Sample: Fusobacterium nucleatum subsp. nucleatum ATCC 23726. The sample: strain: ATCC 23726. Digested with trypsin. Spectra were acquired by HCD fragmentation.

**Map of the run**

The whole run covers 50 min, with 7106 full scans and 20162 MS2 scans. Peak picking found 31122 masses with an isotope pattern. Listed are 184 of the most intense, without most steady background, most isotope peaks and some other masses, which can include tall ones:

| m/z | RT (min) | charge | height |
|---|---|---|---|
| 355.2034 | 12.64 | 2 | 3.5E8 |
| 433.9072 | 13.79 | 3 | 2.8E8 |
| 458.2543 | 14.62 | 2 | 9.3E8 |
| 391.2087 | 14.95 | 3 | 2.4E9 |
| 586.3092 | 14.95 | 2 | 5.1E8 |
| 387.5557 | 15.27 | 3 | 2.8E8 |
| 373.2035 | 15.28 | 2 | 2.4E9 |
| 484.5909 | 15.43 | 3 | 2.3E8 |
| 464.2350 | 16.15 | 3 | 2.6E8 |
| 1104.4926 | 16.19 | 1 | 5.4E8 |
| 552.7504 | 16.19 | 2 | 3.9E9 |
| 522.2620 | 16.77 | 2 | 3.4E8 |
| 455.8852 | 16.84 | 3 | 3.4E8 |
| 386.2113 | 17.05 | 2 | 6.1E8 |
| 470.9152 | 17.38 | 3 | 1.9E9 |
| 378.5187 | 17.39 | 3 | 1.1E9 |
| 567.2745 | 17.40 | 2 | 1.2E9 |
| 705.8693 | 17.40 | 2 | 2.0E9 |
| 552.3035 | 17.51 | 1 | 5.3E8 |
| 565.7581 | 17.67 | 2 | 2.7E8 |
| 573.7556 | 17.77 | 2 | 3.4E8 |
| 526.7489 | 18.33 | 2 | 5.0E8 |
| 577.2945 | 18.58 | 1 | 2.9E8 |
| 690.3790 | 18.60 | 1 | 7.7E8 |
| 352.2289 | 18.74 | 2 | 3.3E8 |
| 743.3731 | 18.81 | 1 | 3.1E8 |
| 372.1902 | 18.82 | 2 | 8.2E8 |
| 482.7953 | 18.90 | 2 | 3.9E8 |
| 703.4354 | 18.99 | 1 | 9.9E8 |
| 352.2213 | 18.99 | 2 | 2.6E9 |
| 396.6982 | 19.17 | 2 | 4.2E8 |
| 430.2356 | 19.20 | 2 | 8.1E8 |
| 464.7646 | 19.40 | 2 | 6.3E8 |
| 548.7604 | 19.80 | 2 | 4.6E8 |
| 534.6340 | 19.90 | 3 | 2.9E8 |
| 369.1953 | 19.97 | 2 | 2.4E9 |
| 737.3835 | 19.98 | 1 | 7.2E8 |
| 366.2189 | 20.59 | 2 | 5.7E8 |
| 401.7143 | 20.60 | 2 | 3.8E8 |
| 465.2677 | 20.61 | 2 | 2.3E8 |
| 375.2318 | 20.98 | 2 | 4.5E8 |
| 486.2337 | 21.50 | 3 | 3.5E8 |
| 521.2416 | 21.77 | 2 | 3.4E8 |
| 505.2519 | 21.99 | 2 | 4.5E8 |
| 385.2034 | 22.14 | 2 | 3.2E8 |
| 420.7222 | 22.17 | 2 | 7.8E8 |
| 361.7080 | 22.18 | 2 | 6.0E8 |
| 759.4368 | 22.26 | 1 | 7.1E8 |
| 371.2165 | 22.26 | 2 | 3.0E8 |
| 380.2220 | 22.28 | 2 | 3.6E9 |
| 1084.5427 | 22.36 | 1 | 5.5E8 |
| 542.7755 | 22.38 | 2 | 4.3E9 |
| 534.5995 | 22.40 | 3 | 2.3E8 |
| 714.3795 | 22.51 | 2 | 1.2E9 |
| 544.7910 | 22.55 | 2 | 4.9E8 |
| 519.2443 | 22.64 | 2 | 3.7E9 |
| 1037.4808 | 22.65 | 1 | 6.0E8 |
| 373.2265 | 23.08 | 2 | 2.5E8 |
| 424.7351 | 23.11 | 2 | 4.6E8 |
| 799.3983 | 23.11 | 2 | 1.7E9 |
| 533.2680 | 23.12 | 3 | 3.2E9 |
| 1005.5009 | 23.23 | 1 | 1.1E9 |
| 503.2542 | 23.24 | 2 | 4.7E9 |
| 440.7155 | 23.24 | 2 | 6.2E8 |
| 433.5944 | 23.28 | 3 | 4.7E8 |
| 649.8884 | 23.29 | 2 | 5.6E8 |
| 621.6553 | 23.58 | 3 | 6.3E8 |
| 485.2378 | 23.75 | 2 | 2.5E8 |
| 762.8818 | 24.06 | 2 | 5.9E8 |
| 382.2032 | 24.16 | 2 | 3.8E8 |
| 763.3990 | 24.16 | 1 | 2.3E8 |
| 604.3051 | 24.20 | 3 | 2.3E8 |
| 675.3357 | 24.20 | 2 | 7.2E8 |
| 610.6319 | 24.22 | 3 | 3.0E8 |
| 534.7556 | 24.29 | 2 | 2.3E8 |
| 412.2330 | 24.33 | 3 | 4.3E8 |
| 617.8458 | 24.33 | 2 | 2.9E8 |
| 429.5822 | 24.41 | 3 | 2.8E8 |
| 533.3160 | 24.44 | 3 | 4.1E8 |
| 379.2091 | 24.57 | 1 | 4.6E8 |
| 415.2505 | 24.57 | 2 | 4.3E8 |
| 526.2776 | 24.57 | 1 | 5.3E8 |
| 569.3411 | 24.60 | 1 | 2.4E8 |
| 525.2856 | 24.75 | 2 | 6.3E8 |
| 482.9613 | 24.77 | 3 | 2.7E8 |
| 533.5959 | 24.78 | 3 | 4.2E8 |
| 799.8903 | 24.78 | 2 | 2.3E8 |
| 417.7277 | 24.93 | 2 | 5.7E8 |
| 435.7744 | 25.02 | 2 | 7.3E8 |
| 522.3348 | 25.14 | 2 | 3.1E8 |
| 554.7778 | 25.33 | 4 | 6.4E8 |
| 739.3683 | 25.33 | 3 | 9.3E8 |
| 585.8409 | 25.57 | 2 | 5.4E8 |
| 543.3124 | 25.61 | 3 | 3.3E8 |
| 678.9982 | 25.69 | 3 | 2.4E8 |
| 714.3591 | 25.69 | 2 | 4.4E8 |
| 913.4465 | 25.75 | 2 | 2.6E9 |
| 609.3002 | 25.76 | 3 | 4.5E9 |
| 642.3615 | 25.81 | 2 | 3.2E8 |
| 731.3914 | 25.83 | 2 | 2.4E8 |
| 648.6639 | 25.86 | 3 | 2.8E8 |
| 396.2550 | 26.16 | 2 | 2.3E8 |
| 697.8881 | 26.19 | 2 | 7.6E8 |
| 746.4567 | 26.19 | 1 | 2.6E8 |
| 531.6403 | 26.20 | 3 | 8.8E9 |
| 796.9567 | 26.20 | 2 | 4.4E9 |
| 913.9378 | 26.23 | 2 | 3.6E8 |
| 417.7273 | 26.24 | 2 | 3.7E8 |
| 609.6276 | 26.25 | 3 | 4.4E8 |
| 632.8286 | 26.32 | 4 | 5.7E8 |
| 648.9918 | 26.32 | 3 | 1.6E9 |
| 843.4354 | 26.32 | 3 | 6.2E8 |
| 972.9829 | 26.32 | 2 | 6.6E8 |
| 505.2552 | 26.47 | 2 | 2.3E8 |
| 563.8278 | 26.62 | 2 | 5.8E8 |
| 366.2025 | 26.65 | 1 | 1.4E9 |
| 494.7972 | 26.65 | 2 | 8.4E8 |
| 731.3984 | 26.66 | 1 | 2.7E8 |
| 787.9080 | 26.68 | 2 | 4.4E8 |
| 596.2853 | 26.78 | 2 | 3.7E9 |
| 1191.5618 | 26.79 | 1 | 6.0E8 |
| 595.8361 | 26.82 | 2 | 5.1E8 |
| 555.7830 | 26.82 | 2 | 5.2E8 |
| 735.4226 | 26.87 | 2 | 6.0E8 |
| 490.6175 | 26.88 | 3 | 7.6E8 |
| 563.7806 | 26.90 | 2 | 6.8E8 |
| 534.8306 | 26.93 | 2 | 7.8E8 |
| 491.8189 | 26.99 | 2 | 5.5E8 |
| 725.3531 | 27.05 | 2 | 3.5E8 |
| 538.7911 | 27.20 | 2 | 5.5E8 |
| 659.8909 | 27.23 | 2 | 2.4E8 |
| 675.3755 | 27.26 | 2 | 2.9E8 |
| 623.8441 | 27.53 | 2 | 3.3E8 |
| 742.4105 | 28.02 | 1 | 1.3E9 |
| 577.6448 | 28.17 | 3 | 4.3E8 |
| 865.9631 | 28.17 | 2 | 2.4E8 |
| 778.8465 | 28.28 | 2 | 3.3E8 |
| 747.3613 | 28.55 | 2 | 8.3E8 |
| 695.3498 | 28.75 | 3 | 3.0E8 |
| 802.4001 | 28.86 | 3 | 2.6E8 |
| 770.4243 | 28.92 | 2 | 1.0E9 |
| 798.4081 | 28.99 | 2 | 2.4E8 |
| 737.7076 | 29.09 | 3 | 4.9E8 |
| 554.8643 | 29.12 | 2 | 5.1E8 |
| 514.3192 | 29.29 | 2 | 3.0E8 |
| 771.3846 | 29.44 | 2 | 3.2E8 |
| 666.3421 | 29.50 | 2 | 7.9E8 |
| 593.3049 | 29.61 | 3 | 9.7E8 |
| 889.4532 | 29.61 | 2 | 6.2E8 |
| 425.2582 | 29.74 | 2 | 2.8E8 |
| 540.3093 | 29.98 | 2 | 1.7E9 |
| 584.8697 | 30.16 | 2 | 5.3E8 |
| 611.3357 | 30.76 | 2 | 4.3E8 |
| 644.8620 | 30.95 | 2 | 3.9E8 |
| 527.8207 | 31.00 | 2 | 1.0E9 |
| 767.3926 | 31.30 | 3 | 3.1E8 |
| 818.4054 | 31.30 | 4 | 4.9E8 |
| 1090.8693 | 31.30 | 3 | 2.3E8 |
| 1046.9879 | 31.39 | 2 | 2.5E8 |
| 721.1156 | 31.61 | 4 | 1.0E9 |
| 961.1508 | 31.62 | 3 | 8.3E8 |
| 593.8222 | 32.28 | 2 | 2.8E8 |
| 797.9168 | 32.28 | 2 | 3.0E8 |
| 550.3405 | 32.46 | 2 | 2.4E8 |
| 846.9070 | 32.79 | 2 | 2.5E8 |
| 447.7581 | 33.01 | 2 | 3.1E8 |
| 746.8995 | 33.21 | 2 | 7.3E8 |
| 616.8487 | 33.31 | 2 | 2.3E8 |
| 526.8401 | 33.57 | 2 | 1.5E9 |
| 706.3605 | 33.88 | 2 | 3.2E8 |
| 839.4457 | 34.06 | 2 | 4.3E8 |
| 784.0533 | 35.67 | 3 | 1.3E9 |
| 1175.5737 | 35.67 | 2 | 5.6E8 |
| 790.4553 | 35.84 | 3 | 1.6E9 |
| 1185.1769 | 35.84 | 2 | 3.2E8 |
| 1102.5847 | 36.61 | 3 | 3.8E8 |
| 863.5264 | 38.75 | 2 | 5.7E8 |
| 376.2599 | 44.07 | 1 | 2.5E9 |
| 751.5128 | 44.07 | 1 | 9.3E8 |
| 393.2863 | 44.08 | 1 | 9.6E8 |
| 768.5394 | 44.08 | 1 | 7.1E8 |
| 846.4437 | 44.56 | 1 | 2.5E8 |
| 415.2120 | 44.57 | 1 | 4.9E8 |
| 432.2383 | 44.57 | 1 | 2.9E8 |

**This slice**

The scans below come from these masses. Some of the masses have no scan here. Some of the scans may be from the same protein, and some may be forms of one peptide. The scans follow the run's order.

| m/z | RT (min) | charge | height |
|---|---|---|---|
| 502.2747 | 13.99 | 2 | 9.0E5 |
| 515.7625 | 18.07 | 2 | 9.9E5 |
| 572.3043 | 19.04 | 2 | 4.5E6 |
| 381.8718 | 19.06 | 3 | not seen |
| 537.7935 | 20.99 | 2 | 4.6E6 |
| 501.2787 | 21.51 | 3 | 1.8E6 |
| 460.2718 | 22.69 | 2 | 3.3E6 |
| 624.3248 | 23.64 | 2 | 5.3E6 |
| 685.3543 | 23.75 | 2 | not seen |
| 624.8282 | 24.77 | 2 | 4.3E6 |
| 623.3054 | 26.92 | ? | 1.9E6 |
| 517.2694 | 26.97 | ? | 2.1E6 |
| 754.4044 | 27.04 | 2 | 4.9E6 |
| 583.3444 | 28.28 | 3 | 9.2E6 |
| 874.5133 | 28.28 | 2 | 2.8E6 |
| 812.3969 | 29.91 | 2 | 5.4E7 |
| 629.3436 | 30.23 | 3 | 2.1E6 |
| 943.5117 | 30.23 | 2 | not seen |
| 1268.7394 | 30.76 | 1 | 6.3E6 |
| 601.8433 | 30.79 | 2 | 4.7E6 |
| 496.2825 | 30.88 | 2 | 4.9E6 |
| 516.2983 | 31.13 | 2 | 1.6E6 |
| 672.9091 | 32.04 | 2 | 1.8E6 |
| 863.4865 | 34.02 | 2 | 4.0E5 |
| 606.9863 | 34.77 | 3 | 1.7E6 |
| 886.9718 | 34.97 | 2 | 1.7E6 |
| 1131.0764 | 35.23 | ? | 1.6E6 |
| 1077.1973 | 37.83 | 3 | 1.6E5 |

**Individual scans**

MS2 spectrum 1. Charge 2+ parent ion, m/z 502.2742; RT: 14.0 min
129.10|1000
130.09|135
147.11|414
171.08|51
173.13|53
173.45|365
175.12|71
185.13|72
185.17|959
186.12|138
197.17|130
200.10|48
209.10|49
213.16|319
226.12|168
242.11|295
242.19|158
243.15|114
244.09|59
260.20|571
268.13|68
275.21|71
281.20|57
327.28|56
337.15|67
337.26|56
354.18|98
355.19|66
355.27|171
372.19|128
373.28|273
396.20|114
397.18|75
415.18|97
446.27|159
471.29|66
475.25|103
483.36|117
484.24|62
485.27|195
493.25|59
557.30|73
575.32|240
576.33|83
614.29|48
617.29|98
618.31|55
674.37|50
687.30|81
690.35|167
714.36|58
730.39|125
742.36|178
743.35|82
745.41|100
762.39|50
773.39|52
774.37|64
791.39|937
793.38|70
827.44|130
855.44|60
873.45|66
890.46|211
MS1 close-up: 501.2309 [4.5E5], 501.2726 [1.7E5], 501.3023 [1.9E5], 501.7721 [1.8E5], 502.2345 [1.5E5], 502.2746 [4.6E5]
Rank 1: IVTDEGNKK - firm
From: Small ribosomal subunit protein uS8 (rpsH, Q8RIH0)
Annotation: 147.11 [y1]; 275.21 [y2]; 446.27 [y4]; 575.32 [y5]; 690.35 [y6]; 791.39 [y7]; 396.20 [y7²⁺]; 890.46 [y8]; 213.16 [b2]; 129.10 [y1-H2O]; 130.09 [y1-NH3]; 557.30 [y5-H2O]; 773.39 [y7-H2O]; 774.37 [y7-NH3]; 185.17 [a2]

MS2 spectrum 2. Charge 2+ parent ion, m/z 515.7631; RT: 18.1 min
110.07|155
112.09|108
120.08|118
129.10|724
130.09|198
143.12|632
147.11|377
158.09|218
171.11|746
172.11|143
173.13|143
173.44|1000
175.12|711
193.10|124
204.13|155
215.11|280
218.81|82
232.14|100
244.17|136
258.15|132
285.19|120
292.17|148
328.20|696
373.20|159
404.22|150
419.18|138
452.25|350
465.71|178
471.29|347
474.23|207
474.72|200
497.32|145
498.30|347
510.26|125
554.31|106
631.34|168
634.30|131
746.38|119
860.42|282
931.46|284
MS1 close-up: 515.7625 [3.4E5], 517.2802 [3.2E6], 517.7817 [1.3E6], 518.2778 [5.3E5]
Rank 1: VAGGN[+0.9840]NIAEGK - good
From: Periplasmic binding protein (HMPREF0397_1258, D5RDH3)
Annotation: 147.11 [y1]; 204.13 [y2]; 404.22 [y4]; 631.34 [y6]; 746.38 [y7]; 860.42 [y9]; 931.46 [y10]; 171.11 [b2]; 129.10 [y1-H2O]; 130.09 [y1-NH3]; 143.12 [a2]

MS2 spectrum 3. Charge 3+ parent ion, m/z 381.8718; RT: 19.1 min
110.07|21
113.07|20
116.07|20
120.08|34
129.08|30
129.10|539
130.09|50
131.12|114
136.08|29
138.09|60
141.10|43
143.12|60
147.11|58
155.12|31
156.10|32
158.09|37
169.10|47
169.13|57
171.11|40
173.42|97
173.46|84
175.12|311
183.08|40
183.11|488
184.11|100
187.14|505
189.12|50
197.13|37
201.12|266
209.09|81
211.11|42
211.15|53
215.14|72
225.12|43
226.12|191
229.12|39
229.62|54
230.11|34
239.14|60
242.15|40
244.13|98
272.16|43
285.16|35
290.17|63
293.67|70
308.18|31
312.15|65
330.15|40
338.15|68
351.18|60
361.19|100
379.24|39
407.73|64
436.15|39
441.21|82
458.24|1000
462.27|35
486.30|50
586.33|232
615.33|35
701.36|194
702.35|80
Rank 1: EVTLDKPADR - firm
From: Periplasmic binding protein (HMPREF0397_1258, D5RDH3)
Annotation: 175.12 [y1]; 361.19 [y3]; 458.24 [y4]; 229.62 [y4²⁺]; 586.33 [y5]; 293.67 [y5²⁺]; 701.36 [y6]; 351.18 [y6²⁺]; 407.73 [y7²⁺]; 229.12 [b2]; 158.09 [y1-NH3]; 441.21 [y4-NH3]; 285.16 [y5-NH3²⁺]; 211.11 [b2-H2O]; 312.15 [b3-H2O]; 201.12 [a2]; 141.10 [internal PA-CO]; 169.10 [internal PA]; 187.14 [internal TL-CO]; 197.13 [internal TL-H2O]; 215.14 [internal TL]; 244.13 [internal DK]

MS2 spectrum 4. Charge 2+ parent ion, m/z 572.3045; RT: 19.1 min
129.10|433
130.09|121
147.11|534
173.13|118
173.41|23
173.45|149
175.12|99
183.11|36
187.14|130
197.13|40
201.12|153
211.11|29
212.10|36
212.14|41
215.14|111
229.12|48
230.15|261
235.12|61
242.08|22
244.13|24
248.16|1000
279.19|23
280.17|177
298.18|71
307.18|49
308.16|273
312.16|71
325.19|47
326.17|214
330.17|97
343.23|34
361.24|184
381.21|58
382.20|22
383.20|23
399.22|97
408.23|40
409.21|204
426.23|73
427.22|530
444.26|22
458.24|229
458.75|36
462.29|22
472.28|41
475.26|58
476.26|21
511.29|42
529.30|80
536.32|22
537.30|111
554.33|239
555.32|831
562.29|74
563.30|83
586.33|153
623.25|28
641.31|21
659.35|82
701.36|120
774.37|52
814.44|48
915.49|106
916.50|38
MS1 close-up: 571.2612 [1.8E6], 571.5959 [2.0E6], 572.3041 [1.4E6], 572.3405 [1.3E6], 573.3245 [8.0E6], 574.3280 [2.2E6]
The same neutral mass as scan 3, in a different charge state and at about the same time. Recurring here: scan 3's b2, y1, y4, y5 and y6.
Rank 1: EVTLDKPADR - good
From: Periplasmic binding protein (HMPREF0397_1258, D5RDH3)
Annotation: 175.12 [y1]; 458.24 [y4]; 586.33 [y5]; 701.36 [y6]; 814.44 [y7]; 915.49 [y8]; 229.12 [b2]; 330.17 [b3]; 211.11 [b2-H2O]; 312.16 [b3-H2O]; 201.12 [a2]; 563.30 [prec-H2O²⁺]

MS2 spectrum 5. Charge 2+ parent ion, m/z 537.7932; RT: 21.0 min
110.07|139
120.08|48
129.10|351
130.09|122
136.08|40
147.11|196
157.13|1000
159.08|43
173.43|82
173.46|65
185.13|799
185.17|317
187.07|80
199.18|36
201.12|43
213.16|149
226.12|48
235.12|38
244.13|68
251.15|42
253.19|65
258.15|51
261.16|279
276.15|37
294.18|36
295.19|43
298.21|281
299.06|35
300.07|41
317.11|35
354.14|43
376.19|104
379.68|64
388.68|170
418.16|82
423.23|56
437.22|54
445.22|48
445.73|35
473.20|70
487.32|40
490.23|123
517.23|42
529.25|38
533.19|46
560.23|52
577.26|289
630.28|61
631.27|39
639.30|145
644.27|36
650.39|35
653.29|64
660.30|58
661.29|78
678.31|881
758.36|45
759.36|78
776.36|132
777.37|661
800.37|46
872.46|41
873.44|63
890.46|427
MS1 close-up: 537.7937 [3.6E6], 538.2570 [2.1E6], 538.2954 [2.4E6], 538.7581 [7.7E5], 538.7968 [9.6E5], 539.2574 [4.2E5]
Rank 1: AIIVTSNDNK - firm
From: Riboflavin biosynthesis protein RibD (ribD, D5RAX3)
Annotation: 147.11 [y1]; 261.16 [y2]; 376.19 [y3]; 490.23 [y4]; 577.26 [y5]; 678.31 [y6]; 777.37 [y7]; 890.46 [y8]; 445.73 [y8²⁺]; 185.13 [b2]; 298.21 [b3]; 129.10 [y1-H2O]; 130.09 [y1-NH3]; 244.13 [y2-NH3]; 473.20 [y4-NH3]; 560.23 [y5-NH3]; 660.30 [y6-H2O]; 661.29 [y6-NH3]; 759.36 [y7-H2O]; 872.46 [y8-H2O]; 873.44 [y8-NH3]; 437.22 [y8-NH3²⁺]; 157.13 [a2]; 185.17 [internal IV-CO]; 201.12 [internal VT]; 213.16 [internal IV]; 317.11 [internal SND]

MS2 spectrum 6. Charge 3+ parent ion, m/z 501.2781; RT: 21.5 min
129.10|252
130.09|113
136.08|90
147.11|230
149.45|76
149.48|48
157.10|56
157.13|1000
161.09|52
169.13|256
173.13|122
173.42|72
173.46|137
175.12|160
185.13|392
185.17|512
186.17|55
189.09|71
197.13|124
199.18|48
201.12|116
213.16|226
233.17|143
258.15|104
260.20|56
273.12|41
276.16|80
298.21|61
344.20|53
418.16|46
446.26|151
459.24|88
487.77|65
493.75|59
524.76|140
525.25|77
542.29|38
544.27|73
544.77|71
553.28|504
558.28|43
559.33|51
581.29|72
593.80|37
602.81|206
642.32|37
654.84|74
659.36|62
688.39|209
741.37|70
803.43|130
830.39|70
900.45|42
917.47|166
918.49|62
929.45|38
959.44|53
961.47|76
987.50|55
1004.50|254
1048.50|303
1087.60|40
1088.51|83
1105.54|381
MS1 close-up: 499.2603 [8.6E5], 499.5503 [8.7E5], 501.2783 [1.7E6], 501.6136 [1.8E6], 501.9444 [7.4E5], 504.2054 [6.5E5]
Relative to scan 5, this peptide measures about 427.24 Da heavier. Shared peaks include that scan's b2, b3 and y1. Shifted by that mass, divided by the ion's charge: scan 5's y3 to 803.43 (y7 here), y4 to 917.47 (y8 here), y5 to 1004.50 (y9 here), y6 to 1105.54 (y10 here), y8²⁺ to 659.36 (y12²⁺ here).
Rank 1: AIIVTSNDNKGLEK - firm
From: Riboflavin biosynthesis protein RibD (ribD, D5RAX3)
Annotation: 147.11 [y1]; 276.16 [y2]; 446.26 [y4]; 803.43 [y7]; 917.47 [y8]; 459.24 [y8²⁺]; 1004.50 [y9]; 1105.54 [y10]; 553.28 [y10²⁺]; 602.81 [y11²⁺]; 659.36 [y12²⁺]; 185.13 [b2]; 298.21 [b3]; 129.10 [y1-H2O]; 130.09 [y1-NH3]; 258.15 [y2-H2O]; 900.45 [y8-NH3]; 493.75 [y9-H2O²⁺]; 1088.51 [y10-NH3]; 544.27 [y10-H2O²⁺]; 544.77 [y10-NH3²⁺]; 593.80 [y11-H2O²⁺]; 157.13 [a2]; 161.09 [internal TS-CO]; 173.13 [internal VT-CO]; 185.17 [internal IV-CO]; 189.09 [internal TS]; 201.12 [internal VT]; 213.16 [internal IV]; 418.16 [internal TSND]; 186.17 [internal IV-CO M+1]

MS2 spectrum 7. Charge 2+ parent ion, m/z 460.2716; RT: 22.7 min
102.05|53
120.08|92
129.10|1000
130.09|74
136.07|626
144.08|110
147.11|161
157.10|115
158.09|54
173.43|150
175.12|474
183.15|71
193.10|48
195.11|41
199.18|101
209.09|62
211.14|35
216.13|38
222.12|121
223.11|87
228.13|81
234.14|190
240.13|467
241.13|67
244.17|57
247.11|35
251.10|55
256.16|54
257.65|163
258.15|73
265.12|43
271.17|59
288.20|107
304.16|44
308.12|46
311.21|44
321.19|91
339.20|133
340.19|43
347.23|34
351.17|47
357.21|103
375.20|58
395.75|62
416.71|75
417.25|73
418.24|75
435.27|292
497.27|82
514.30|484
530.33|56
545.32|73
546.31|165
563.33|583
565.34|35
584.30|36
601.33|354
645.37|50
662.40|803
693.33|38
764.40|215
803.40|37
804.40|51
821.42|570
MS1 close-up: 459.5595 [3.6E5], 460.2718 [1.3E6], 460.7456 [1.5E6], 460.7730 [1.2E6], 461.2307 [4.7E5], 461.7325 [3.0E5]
Rank 1: EKVQFLR - firm
From: Riboflavin biosynthesis protein RibD (ribD, D5RAX3)
Annotation: 175.12 [y1]; 288.20 [y2]; 435.27 [y3]; 563.33 [y4]; 662.40 [y5]; 395.75 [y6²⁺]; 258.15 [b2]; 357.21 [b3]; 158.09 [y1-NH3]; 271.17 [y2-NH3]; 418.24 [y3-NH3]; 545.32 [y4-H2O]; 546.31 [y4-NH3]; 645.37 [y5-NH3]; 240.13 [b2-H2O]; 339.20 [b3-H2O]; 102.05 [a1]; 375.20 [internal VQF]; 120.08 [imm. F]

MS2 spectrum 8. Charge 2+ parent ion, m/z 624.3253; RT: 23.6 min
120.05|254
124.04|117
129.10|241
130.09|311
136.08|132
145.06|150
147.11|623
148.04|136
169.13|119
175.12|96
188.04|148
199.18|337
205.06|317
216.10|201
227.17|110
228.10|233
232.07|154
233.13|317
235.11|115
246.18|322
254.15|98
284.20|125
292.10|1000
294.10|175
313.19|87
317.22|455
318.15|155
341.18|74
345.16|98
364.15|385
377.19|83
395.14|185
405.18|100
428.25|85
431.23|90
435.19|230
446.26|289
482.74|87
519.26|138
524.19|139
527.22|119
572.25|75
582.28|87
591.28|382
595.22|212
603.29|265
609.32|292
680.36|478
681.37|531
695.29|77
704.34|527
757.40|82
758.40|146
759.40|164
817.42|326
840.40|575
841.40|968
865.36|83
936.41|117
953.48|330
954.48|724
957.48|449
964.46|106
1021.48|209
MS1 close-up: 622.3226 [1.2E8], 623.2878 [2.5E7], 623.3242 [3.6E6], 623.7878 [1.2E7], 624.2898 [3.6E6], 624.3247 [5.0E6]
Rank 1: ILGM[+15.9949]ITGNQER - good
From: Periplasmic binding protein (HMPREF0397_1258, D5RDH3)
Annotation: 175.12 [y1]; 603.29 [y5]; 704.34 [y6]; 817.42 [y7]; 964.46 [y8]; 482.74 [y8²⁺]; 1021.48 [y9]; 227.17 [b2]; 284.20 [b3]; 431.23 [b4]; 957.48 [y9-CH4SO]; 199.18 [a2]

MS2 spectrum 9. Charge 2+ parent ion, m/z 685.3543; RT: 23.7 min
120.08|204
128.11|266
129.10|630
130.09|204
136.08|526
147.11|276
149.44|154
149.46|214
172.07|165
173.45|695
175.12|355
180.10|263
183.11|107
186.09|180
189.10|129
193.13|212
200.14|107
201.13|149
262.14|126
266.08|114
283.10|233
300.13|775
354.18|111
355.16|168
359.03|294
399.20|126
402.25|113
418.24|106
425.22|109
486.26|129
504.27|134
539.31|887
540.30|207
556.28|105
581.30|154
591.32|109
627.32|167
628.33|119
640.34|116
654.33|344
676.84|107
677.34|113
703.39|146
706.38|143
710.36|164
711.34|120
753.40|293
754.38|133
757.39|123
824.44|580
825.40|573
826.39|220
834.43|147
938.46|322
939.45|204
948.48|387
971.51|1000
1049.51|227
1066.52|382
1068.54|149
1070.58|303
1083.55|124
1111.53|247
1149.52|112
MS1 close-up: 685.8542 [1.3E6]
Rank 1: NGQVFAVDHGGLR - firm
From: Periplasmic binding protein (HMPREF0397_1258, D5RDH3)
Annotation: 175.12 [y1]; 402.25 [y4]; 539.31 [y5]; 654.33 [y6]; 753.40 [y7]; 824.44 [y8]; 971.51 [y9]; 486.26 [y9²⁺]; 1070.58 [y10]; 628.33 [y12²⁺]; 172.07 [b2]; 300.13 [b3]; 399.20 [b4]; 283.10 [b3-NH3]; 676.84 [prec-NH3²⁺]; 120.08 [imm. F]

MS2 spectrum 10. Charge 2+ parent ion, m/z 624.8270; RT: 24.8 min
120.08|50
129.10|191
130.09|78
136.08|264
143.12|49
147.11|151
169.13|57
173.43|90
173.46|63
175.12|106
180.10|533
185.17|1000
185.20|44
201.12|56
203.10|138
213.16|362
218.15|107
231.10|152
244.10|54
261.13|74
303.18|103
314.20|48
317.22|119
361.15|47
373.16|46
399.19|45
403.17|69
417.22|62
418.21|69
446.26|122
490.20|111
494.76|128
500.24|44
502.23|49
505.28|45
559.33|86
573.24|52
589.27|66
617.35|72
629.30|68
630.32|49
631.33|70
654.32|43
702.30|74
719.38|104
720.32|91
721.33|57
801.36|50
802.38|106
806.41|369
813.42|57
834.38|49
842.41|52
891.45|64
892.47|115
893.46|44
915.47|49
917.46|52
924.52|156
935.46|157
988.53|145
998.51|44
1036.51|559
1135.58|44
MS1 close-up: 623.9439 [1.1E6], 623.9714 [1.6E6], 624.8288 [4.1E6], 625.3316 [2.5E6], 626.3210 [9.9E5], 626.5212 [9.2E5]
Rank 1: LVTESC[+57.0215]LEVAK - firm
From: S-methyl-5-thioribose-1-phosphate isomerase (mtnA, D5RDB1)
Annotation: 147.11 [y1]; 218.15 [y2]; 317.22 [y3]; 446.26 [y4]; 719.38 [y6]; 806.41 [y7]; 935.46 [y8]; 1036.51 [y9]; 1135.58 [y10]; 213.16 [b2]; 314.20 [b3]; 129.10 [y1-H2O]; 130.09 [y1-NH3]; 201.12 [y2-NH3]; 185.17 [a2]; 203.10 [internal TE-CO]; 231.10 [internal TE]; 361.15 [internal SC[+57.0215]L]; 490.20 [internal ESC[+57.0215]L]; 502.23 [internal C[+57.0215]LEV]

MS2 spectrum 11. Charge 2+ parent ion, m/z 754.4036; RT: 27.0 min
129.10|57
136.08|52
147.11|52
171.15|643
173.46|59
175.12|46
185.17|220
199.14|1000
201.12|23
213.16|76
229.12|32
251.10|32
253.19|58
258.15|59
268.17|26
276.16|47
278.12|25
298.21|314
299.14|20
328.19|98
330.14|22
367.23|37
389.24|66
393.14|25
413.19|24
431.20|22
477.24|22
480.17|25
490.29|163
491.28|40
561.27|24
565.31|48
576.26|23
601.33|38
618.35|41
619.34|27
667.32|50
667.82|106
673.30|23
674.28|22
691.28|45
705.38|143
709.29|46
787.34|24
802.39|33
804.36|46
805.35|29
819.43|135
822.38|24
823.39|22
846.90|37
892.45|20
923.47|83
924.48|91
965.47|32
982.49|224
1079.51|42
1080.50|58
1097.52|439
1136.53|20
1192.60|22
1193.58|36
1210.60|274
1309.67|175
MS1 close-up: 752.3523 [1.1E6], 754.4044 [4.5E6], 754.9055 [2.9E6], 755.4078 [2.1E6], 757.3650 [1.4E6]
Rank 1: VVVIDYNSQTLEK - firm
From: Periplasmic binding protein (HMPREF0397_1258, D5RDH3)
Annotation: 147.11 [y1]; 276.16 [y2]; 389.24 [y3]; 490.29 [y4]; 618.35 [y5]; 705.38 [y6]; 819.43 [y7]; 982.49 [y8]; 1097.52 [y9]; 1210.60 [y10]; 1309.67 [y11]; 199.14 [b2]; 298.21 [b3]; 129.10 [y1-H2O]; 258.15 [y2-H2O]; 601.33 [y5-NH3]; 802.39 [y7-NH3]; 965.47 [y8-NH3]; 1079.51 [y9-H2O]; 1080.50 [y9-NH3]; 1192.60 [y10-H2O]; 1193.58 [y10-NH3]; 171.15 [a2]; 185.17 [internal VI-CO]; 201.12 [internal ID-CO]; 213.16 [internal VI]; 229.12 [internal ID]; 278.12 [internal YN]; 328.19 [internal VID]; 330.14 [internal NSQ]; 393.14 [internal DYN]; 480.17 [internal DYNS]; 136.08 [imm. Y]

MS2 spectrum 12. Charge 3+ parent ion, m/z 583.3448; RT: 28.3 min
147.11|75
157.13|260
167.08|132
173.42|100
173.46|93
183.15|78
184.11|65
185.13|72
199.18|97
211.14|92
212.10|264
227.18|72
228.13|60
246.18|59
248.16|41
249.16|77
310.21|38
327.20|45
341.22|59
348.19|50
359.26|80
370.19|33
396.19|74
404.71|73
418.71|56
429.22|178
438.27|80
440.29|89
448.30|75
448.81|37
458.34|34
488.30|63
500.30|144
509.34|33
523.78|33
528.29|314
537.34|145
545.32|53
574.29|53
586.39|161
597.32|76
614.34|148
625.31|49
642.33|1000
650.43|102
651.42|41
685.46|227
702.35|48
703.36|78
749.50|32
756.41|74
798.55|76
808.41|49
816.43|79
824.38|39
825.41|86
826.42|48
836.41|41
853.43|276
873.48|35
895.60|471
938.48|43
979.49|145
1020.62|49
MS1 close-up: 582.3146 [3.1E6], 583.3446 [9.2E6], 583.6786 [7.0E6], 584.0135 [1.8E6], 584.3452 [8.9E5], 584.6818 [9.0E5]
Rank 1: RGTGGVNPNPLVGAVIVK - firm
From: Riboflavin biosynthesis protein RibD (ribD, D5RAX3)
Annotation: 147.11 [y1]; 246.18 [y2]; 359.26 [y3]; 458.34 [y4]; 586.39 [y6]; 685.46 [y7]; 798.55 [y8]; 895.60 [y9]; 448.30 [y9²⁺]; 429.22 [b5]; 528.29 [b6]; 642.33 [b7]; 370.19 [b8²⁺]; 853.43 [b9]; 625.31 [b7-NH3]; 836.41 [b9-NH3]; 418.71 [b9-NH3²⁺]; 523.78 [b11-NH3²⁺]; 500.30 [a6]; 614.34 [a7]; 183.15 [internal PL-CO]; 184.11 [internal NP-CO]; 211.14 [internal PL]; 212.10 [internal NP]; 228.13 [internal VGA]; 310.21 [internal PLV]; 327.20 [internal VGAV]; 341.22 [internal LVGA]; 438.27 [internal PLVGA]; 537.34 [internal PLVGAV]

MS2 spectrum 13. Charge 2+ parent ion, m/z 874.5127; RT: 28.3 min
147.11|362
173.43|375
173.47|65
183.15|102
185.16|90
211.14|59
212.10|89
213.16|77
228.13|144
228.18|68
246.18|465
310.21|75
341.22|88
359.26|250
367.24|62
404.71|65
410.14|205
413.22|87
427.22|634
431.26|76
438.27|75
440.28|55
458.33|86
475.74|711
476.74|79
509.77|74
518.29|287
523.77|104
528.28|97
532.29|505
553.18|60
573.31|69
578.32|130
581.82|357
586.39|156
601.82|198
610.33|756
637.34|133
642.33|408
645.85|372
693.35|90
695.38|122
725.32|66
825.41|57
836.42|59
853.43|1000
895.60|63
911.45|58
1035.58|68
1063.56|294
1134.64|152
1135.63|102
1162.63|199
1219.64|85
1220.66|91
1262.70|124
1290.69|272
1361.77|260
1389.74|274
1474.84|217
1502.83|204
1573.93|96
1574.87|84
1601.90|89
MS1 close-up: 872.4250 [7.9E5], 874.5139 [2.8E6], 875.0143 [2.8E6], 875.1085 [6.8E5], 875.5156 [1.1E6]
The same neutral mass as scan 12, at another charge and at about the same time. Recurring here: that scan's b7, b9, y1, y2, y3, y4, y6 and y9.
Rank 1: RGTGGVNPNPLVGAVIVK - firm
From: Riboflavin biosynthesis protein RibD (ribD, D5RAX3)
Annotation: 147.11 [y1]; 246.18 [y2]; 359.26 [y3]; 458.33 [y4]; 586.39 [y6]; 895.60 [y9]; 528.28 [b6]; 642.33 [b7]; 853.43 [b9]; 427.22 [b9²⁺]; 475.74 [b10²⁺]; 1063.56 [b11]; 532.29 [b11²⁺]; 1162.63 [b12]; 581.82 [b12²⁺]; 1219.64 [b13]; 610.33 [b13²⁺]; 1290.69 [b14]; 645.85 [b14²⁺]; 1389.74 [b15]; 695.38 [b15²⁺]; 1502.83 [b16]; 1601.90 [b17]; 1573.93 [y17-H2O]; 1574.87 [y17-NH3]; 836.42 [b9-NH3]; 523.77 [b11-NH3²⁺]; 573.31 [b12-NH3²⁺]; 601.82 [b13-NH3²⁺]; 637.34 [b14-NH3²⁺]; 1262.70 [a14]; 1361.77 [a15]; 1474.84 [a16]; 183.15 [internal PL-CO]; 185.16 [internal LV-CO]; 211.14 [internal PL]; 212.10 [internal NP]; 213.16 [internal LV]; 228.13 [internal VGA]; 310.21 [internal PLV]; 341.22 [internal LVGA]; 367.24 [internal PLVG]; 438.27 [internal PLVGA]

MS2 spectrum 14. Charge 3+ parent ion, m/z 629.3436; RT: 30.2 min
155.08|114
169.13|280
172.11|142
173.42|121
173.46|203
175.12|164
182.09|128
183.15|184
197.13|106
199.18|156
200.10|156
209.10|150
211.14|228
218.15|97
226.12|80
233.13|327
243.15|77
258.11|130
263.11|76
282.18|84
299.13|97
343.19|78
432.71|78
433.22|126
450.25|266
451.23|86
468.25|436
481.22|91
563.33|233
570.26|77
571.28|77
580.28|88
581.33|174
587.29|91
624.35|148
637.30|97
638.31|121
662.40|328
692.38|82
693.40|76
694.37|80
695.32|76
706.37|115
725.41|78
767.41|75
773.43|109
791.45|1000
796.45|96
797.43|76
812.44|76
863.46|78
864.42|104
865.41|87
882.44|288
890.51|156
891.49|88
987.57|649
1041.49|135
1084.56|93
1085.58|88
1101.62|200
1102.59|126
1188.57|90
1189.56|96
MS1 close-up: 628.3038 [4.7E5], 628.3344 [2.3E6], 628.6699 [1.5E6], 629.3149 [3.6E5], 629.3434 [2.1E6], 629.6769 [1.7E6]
Rank 1: QAITENKNPVEVIFQR - firm
From: S-methyl-5-thioribose-1-phosphate isomerase (mtnA, D5RDB1)
Annotation: 175.12 [y1]; 450.25 [y3]; 563.33 [y4]; 662.40 [y5]; 791.45 [y6]; 890.51 [y7]; 987.57 [y8]; 1101.62 [y9]; 200.10 [b2]; 433.22 [y3-NH3]; 773.43 [y6-H2O]; 1084.56 [y9-NH3]; 182.09 [b2-H2O]; 767.41 [b7-H2O]; 882.44 [b8-NH3]; 172.11 [a2]; 169.13 [internal PV-CO]; 197.13 [internal PV]; 243.15 [internal NK]

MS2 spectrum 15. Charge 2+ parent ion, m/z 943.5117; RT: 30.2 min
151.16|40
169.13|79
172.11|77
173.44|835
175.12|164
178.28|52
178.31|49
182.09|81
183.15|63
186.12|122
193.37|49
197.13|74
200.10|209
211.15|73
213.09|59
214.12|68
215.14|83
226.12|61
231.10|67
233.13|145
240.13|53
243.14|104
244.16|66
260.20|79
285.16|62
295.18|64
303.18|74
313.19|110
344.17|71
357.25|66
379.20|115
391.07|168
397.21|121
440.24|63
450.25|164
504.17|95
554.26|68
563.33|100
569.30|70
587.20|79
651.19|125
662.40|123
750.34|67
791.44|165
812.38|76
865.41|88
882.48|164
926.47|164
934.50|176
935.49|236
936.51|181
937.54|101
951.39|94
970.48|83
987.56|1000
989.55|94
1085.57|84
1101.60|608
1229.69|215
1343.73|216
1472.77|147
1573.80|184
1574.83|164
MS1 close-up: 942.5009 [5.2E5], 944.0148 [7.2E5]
Same neutral mass as scan 14, in a different charge state and at about the same time. The peaks in common include scan 14's b2, y1, y3, y4, y5, y6, y8 and y9.
Rank 1: QAITENKNPVEVIFQR - firm
From: S-methyl-5-thioribose-1-phosphate isomerase (mtnA, D5RDB1)
Annotation: 175.12 [y1]; 303.18 [y2]; 450.25 [y3]; 563.33 [y4]; 662.40 [y5]; 791.44 [y6]; 987.56 [y8]; 1101.60 [y9]; 1229.69 [y10]; 1343.73 [y11]; 1472.77 [y12]; 200.10 [b2]; 313.19 [b3]; 182.09 [b2-H2O]; 295.18 [b3-H2O]; 397.21 [b4-NH3]; 172.11 [a2]; 934.50 [prec-H2O²⁺]; 169.13 [internal PV-CO]; 197.13 [internal PV]; 213.09 [internal TE-H2O]; 215.14 [internal IT]; 231.10 [internal TE]; 243.14 [internal NK]

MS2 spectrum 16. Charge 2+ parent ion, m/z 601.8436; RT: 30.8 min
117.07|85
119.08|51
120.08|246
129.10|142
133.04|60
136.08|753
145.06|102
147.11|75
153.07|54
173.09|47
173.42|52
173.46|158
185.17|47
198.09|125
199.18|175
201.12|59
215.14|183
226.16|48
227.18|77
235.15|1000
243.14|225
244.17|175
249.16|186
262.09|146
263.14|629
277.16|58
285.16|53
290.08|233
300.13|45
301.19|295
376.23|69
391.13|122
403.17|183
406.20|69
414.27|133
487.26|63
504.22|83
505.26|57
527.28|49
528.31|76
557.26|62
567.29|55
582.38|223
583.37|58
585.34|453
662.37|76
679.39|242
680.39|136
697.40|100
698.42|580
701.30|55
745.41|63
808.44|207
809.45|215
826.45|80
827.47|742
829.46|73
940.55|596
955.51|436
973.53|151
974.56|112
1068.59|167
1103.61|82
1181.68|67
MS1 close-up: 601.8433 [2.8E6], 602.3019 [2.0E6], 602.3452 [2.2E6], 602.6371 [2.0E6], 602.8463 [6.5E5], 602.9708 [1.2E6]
Rank 1: VYIELGNLGPK - firm
From: Periplasmic binding protein (HMPREF0397_1258, D5RDH3)
Annotation: 147.11 [y1]; 244.17 [y2]; 301.19 [y3]; 414.27 [y4]; 528.31 [y5]; 585.34 [y6]; 698.42 [y7]; 827.47 [y8]; 940.55 [y9]; 1103.61 [y10]; 263.14 [b2]; 376.23 [b3]; 505.26 [b4]; 129.10 [y1-H2O]; 226.16 [y2-H2O]; 809.45 [y8-H2O]; 487.26 [b4-H2O]; 235.15 [a2]; 215.14 [internal IE-CO]; 243.14 [internal IE]; 249.16 [internal YI-CO]; 277.16 [internal YI]; 285.16 [internal LGN]; 406.20 [internal YIE]; 136.08 [imm. Y]

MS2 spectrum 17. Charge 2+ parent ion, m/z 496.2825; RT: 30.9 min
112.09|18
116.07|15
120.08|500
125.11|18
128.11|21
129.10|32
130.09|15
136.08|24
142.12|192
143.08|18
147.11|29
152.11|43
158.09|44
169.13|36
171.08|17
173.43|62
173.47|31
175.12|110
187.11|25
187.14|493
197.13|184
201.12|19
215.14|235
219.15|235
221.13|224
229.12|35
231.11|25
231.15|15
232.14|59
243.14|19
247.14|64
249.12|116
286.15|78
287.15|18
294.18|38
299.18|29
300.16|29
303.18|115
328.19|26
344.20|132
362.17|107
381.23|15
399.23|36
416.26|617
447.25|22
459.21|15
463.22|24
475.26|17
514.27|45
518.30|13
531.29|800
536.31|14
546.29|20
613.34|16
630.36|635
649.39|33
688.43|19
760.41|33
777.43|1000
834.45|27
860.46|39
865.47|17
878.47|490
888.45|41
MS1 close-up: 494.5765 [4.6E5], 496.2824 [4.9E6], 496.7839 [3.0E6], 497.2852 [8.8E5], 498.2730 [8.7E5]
Rank 1: ITFVDLAGR - firm
From: Periplasmic binding protein (HMPREF0397_1258, D5RDH3)
Annotation: 175.12 [y1]; 232.14 [y2]; 303.18 [y3]; 416.26 [y4]; 531.29 [y5]; 630.36 [y6]; 777.43 [y7]; 878.47 [y8]; 215.14 [b2]; 158.09 [y1-NH3]; 286.15 [y3-NH3]; 399.23 [y4-NH3]; 514.27 [y5-NH3]; 613.34 [y6-NH3]; 760.41 [y7-NH3]; 860.46 [y8-H2O]; 197.13 [b2-H2O]; 344.20 [b3-H2O]; 187.14 [a2]; 201.12 [internal DL-CO]; 219.15 [internal FV-CO]; 221.13 [internal TF-CO]; 229.12 [internal DL]; 247.14 [internal FV]; 249.12 [internal TF]; 328.19 [internal VDL]; 362.17 [internal FVD]; 463.22 [internal TFVD]; 475.26 [internal FVDL]; 112.09 [imm. R-NH3]; 120.08 [imm. F]

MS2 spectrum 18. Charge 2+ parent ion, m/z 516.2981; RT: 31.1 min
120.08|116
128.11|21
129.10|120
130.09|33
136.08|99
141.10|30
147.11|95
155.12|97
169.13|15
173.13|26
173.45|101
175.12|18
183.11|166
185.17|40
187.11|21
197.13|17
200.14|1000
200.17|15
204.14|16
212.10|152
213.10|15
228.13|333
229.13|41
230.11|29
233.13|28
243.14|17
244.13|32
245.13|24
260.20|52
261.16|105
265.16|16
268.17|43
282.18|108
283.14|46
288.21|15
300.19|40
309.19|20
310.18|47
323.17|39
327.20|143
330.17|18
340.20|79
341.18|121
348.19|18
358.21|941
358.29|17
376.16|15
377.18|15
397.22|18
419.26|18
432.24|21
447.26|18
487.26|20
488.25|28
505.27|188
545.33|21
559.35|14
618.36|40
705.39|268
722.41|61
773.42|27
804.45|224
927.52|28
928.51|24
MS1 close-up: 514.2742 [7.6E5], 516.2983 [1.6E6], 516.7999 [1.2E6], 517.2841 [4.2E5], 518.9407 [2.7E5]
Rank 1: NLVSLFPNK - firm
From: S-methyl-5-thioribose-1-phosphate isomerase (mtnA, D5RDB1)
Annotation: 147.11 [y1]; 261.16 [y2]; 358.21 [y3]; 505.27 [y4]; 618.36 [y5]; 705.39 [y6]; 804.45 [y7]; 228.13 [b2]; 327.20 [b3]; 129.10 [y1-H2O]; 130.09 [y1-NH3]; 243.14 [y2-H2O]; 244.13 [y2-NH3]; 340.20 [y3-H2O]; 341.18 [y3-NH3]; 488.25 [y4-NH3]; 309.19 [b3-H2O]; 310.18 [b3-NH3]; 200.14 [a2]; 187.11 [internal VS]; 212.10 [internal PN]; 245.13 [internal FP]; 282.18 [internal LVS-H2O]; 300.19 [internal LVS]; 348.19 [internal SLF]; 447.26 [internal VSLF]; 120.08 [imm. F]

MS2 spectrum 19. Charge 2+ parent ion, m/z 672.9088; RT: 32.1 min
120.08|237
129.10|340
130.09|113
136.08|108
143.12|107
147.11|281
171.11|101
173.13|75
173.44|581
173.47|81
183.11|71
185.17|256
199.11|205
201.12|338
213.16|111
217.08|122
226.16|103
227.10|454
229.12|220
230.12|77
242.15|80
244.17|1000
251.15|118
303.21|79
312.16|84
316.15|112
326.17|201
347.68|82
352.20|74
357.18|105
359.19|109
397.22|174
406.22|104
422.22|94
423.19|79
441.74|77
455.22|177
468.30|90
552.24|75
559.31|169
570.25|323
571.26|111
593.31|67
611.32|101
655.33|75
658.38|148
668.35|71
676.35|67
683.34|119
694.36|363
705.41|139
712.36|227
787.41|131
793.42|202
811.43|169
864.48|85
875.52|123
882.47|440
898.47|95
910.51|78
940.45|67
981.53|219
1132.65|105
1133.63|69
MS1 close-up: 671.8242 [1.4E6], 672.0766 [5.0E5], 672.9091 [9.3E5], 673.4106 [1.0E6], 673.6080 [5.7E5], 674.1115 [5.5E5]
Rank 1: VLSGLGIAIVSTSK - good
From: Small ribosomal subunit protein uS8 (rpsH, Q8RIH0)
Annotation: 147.11 [y1]; 422.22 [y4]; 705.41 [y7]; 875.52 [y9]; 1132.65 [y12]; 213.16 [b2]; 129.10 [y1-H2O]; 130.09 [y1-NH3]; 185.17 [a2]

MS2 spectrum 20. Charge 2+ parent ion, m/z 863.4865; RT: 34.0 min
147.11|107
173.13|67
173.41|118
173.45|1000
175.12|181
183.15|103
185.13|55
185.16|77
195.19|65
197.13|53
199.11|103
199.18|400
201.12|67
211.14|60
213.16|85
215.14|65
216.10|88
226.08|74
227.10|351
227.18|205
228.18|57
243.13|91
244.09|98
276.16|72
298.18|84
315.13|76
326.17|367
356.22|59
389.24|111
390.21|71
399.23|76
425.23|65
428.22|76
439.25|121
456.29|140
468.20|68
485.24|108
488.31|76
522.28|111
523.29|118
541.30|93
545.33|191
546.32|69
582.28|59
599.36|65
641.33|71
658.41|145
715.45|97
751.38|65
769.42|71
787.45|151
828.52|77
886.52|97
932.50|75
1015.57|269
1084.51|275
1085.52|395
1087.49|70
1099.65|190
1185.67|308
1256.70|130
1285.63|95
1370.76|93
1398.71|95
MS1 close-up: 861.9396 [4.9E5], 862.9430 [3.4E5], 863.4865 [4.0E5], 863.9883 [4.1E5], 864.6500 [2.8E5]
Rank 1: IIENAGIEVELGVLEK - firm
From: Riboflavin biosynthesis protein RibD (ribD, D5RAX3)
Annotation: 147.11 [y1]; 276.16 [y2]; 389.24 [y3]; 488.31 [y4]; 545.33 [y5]; 658.41 [y6]; 787.45 [y7]; 886.52 [y8]; 1015.57 [y9]; 1185.67 [y11]; 1256.70 [y12]; 1370.76 [y13]; 227.18 [b2]; 356.22 [b3]; 541.30 [b5]; 523.29 [b5-H2O]; 199.18 [a2]; 315.13 [internal ENA]; 428.22 [internal IENA]

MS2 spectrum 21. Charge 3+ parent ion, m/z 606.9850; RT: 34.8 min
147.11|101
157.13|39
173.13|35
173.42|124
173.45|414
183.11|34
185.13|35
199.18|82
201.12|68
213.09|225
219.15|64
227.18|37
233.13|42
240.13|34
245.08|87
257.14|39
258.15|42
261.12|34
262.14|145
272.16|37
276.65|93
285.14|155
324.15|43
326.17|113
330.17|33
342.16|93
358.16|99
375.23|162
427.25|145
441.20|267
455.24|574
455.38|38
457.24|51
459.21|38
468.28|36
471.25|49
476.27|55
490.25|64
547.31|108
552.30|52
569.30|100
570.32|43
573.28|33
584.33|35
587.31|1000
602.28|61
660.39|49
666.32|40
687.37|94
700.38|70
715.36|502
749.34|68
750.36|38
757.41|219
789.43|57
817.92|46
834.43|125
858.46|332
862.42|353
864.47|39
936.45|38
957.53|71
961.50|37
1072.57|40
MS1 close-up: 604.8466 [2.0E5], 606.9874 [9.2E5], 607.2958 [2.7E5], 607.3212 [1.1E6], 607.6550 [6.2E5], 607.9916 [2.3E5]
Rank 1: HFGIPYFVTGIPDIDK - firm
From: S-methyl-5-thioribose-1-phosphate isomerase (mtnA, D5RDB1)
Annotation: 147.11 [y1]; 262.14 [y2]; 375.23 [y3]; 490.25 [y4]; 587.31 [y5]; 700.38 [y6]; 757.41 [y7]; 858.46 [y8]; 957.53 [y9]; 285.14 [b2]; 342.16 [b3]; 455.24 [b4]; 552.30 [b5]; 276.65 [b5²⁺]; 715.36 [b6]; 862.42 [b7]; 961.50 [b8]; 569.30 [y5-H2O]; 324.15 [b3-H2O]; 257.14 [a2]; 427.25 [a4]; 687.37 [a6]; 834.43 [a7]; 173.13 [internal VT-CO]; 183.11 [internal VT-H2O]; 201.12 [internal VT]; 213.09 [internal PD]; 233.13 [internal PY-CO]; 258.15 [internal VTG]; 261.12 [internal PY]; 272.16 [internal TGI]; 326.17 [internal IPD]; 441.20 [internal PDID]

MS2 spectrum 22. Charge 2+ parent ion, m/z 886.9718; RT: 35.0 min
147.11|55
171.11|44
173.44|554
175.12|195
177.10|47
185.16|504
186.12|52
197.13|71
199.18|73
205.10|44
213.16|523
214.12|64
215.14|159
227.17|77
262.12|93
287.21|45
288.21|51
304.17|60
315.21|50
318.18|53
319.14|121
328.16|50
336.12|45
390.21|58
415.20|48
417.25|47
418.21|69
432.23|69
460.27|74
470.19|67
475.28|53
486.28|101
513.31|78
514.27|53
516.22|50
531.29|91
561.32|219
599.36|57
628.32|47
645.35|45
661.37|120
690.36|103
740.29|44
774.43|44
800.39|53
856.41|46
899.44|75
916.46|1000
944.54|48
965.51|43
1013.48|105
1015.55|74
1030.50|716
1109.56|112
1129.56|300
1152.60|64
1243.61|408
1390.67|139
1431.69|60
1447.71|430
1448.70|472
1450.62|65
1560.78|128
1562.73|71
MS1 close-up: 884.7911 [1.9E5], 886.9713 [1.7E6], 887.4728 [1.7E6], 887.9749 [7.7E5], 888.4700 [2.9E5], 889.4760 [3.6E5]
Rank 1: VLIGFNVNPEETWVR - firm
From: Periplasmic binding protein (HMPREF0397_1258, D5RDH3)
Annotation: 175.12 [y1]; 460.27 [y3]; 561.32 [y4]; 690.36 [y5]; 916.46 [y7]; 1030.50 [y8]; 1129.56 [y9]; 1243.61 [y10]; 1390.67 [y11]; 1447.71 [y12]; 1560.78 [y13]; 213.16 [b2]; 1013.48 [y8-NH3]; 185.16 [a2]; 171.11 [internal IG]; 177.10 [internal GF-CO]; 186.12 [internal NV-CO]; 199.18 [internal LI-CO]; 205.10 [internal GF]; 214.12 [internal NV]; 227.17 [internal LI]; 262.12 [internal FN]; 319.14 [internal GFN]; 328.16 [internal NVN]; 418.21 [internal GFNV]; 432.23 [internal IGFN]; 470.19 [internal NPEE]; 1448.70 [y12 M+1]

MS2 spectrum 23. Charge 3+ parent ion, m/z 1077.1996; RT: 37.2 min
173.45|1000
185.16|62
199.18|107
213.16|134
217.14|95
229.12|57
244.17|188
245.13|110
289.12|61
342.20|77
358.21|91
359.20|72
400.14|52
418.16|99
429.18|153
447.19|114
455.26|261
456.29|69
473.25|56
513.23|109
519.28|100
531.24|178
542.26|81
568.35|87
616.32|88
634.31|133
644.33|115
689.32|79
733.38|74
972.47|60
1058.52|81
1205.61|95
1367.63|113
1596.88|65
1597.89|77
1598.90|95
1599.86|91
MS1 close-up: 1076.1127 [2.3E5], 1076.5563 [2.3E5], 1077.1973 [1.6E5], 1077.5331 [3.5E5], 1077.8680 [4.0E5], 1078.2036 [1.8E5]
Rank 1: IIGDSSAIPFIN[+0.9840]GFNFDSM[+15.9949]EDVFKLPNPK - tentative; alternatively IIGDSSAIPFINGFN[+0.9840]FDSM[+15.9949]EDVFKLPNPK - speculative
From: Riboflavin biosynthesis protein RibD (ribD, D5RAX3), if the peptide is right
Annotation for the leading candidate: 244.17 [y2]; 358.21 [y3]; 455.26 [y4]; 568.35 [y5]; 972.47 [y16²⁺]; 644.33 [b7]; 199.18 [a2]

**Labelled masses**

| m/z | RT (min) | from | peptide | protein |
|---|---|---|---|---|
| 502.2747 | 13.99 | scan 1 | IVTDEGNKK | rpsH |
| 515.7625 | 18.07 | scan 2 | VAGGN[+0.9840]NIAEGK | Periplasmic binding protein (D5RDH3) |
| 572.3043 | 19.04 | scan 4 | EVTLDKPADR | Periplasmic binding protein (D5RDH3) |
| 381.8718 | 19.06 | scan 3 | EVTLDKPADR | Periplasmic binding protein (D5RDH3) |
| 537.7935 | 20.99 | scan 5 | AIIVTSNDNK | ribD |
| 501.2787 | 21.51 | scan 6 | AIIVTSNDNKGLEK | ribD |
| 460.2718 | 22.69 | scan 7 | EKVQFLR | ribD |
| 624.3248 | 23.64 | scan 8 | ILGM[+15.9949]ITGNQER | Periplasmic binding protein (D5RDH3) |
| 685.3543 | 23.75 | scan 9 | NGQVFAVDHGGLR | Periplasmic binding protein (D5RDH3) |
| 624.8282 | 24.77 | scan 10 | LVTESC[+57.0215]LEVAK | mtnA |
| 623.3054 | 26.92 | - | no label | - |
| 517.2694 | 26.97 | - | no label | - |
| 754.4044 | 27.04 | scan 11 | VVVIDYNSQTLEK | Periplasmic binding protein (D5RDH3) |
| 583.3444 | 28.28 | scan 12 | RGTGGVNPNPLVGAVIVK | ribD |
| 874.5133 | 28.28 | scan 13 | RGTGGVNPNPLVGAVIVK | ribD |
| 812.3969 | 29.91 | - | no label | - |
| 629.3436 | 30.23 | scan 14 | QAITENKNPVEVIFQR | mtnA |
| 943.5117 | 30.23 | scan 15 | QAITENKNPVEVIFQR | mtnA |
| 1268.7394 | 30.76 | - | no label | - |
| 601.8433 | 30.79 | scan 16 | VYIELGNLGPK | Periplasmic binding protein (D5RDH3) |
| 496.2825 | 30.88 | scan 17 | ITFVDLAGR | Periplasmic binding protein (D5RDH3) |
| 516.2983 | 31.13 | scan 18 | NLVSLFPNK | mtnA |
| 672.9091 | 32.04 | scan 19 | VLSGLGIAIVSTSK | rpsH |
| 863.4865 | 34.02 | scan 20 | IIENAGIEVELGVLEK | ribD |
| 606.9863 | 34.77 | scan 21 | HFGIPYFVTGIPDIDK | mtnA |
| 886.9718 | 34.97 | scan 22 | VLIGFNVNPEETWVR | Periplasmic binding protein (D5RDH3) |
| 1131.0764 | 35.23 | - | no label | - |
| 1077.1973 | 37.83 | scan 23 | IIGDSSAIPFIN[+0.9840]GFNFDSM[+15.9949]EDVFKLPNPK (uncertain) | ribD, if the peptide is right |

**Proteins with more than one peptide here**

- Scans 1 and 19: 2 peptides of Small ribosomal subunit protein uS8 (rpsH, Q8RIH0). These scans cover residues 51-59 and 97-110 of its 132 residues.
- Scans 2, 3, 4, 8, 9, 11, 16, 17 and 22: 8 peptides of Periplasmic binding protein (HMPREF0397_1258, D5RDH3). These scans cover residues 40-58, 155-167, 174-184, 212-222, 239-249, 284-298 and 316-328 of its 380 residues.
- Scans 5, 6, 7, 12, 13 and 20: 5 peptides of Riboflavin biosynthesis protein RibD (ribD, D5RAX3). These scans cover residues 19-36, 117-132, 181-187 and 248-261 of its 369 residues. Scan 23 may belong here too.
- Scans 10, 14, 15, 18 and 21: 4 peptides of S-methyl-5-thioribose-1-phosphate isomerase (mtnA, D5RDB1). These scans cover residues 109-135, 153-161 and 264-279 of its 349 residues.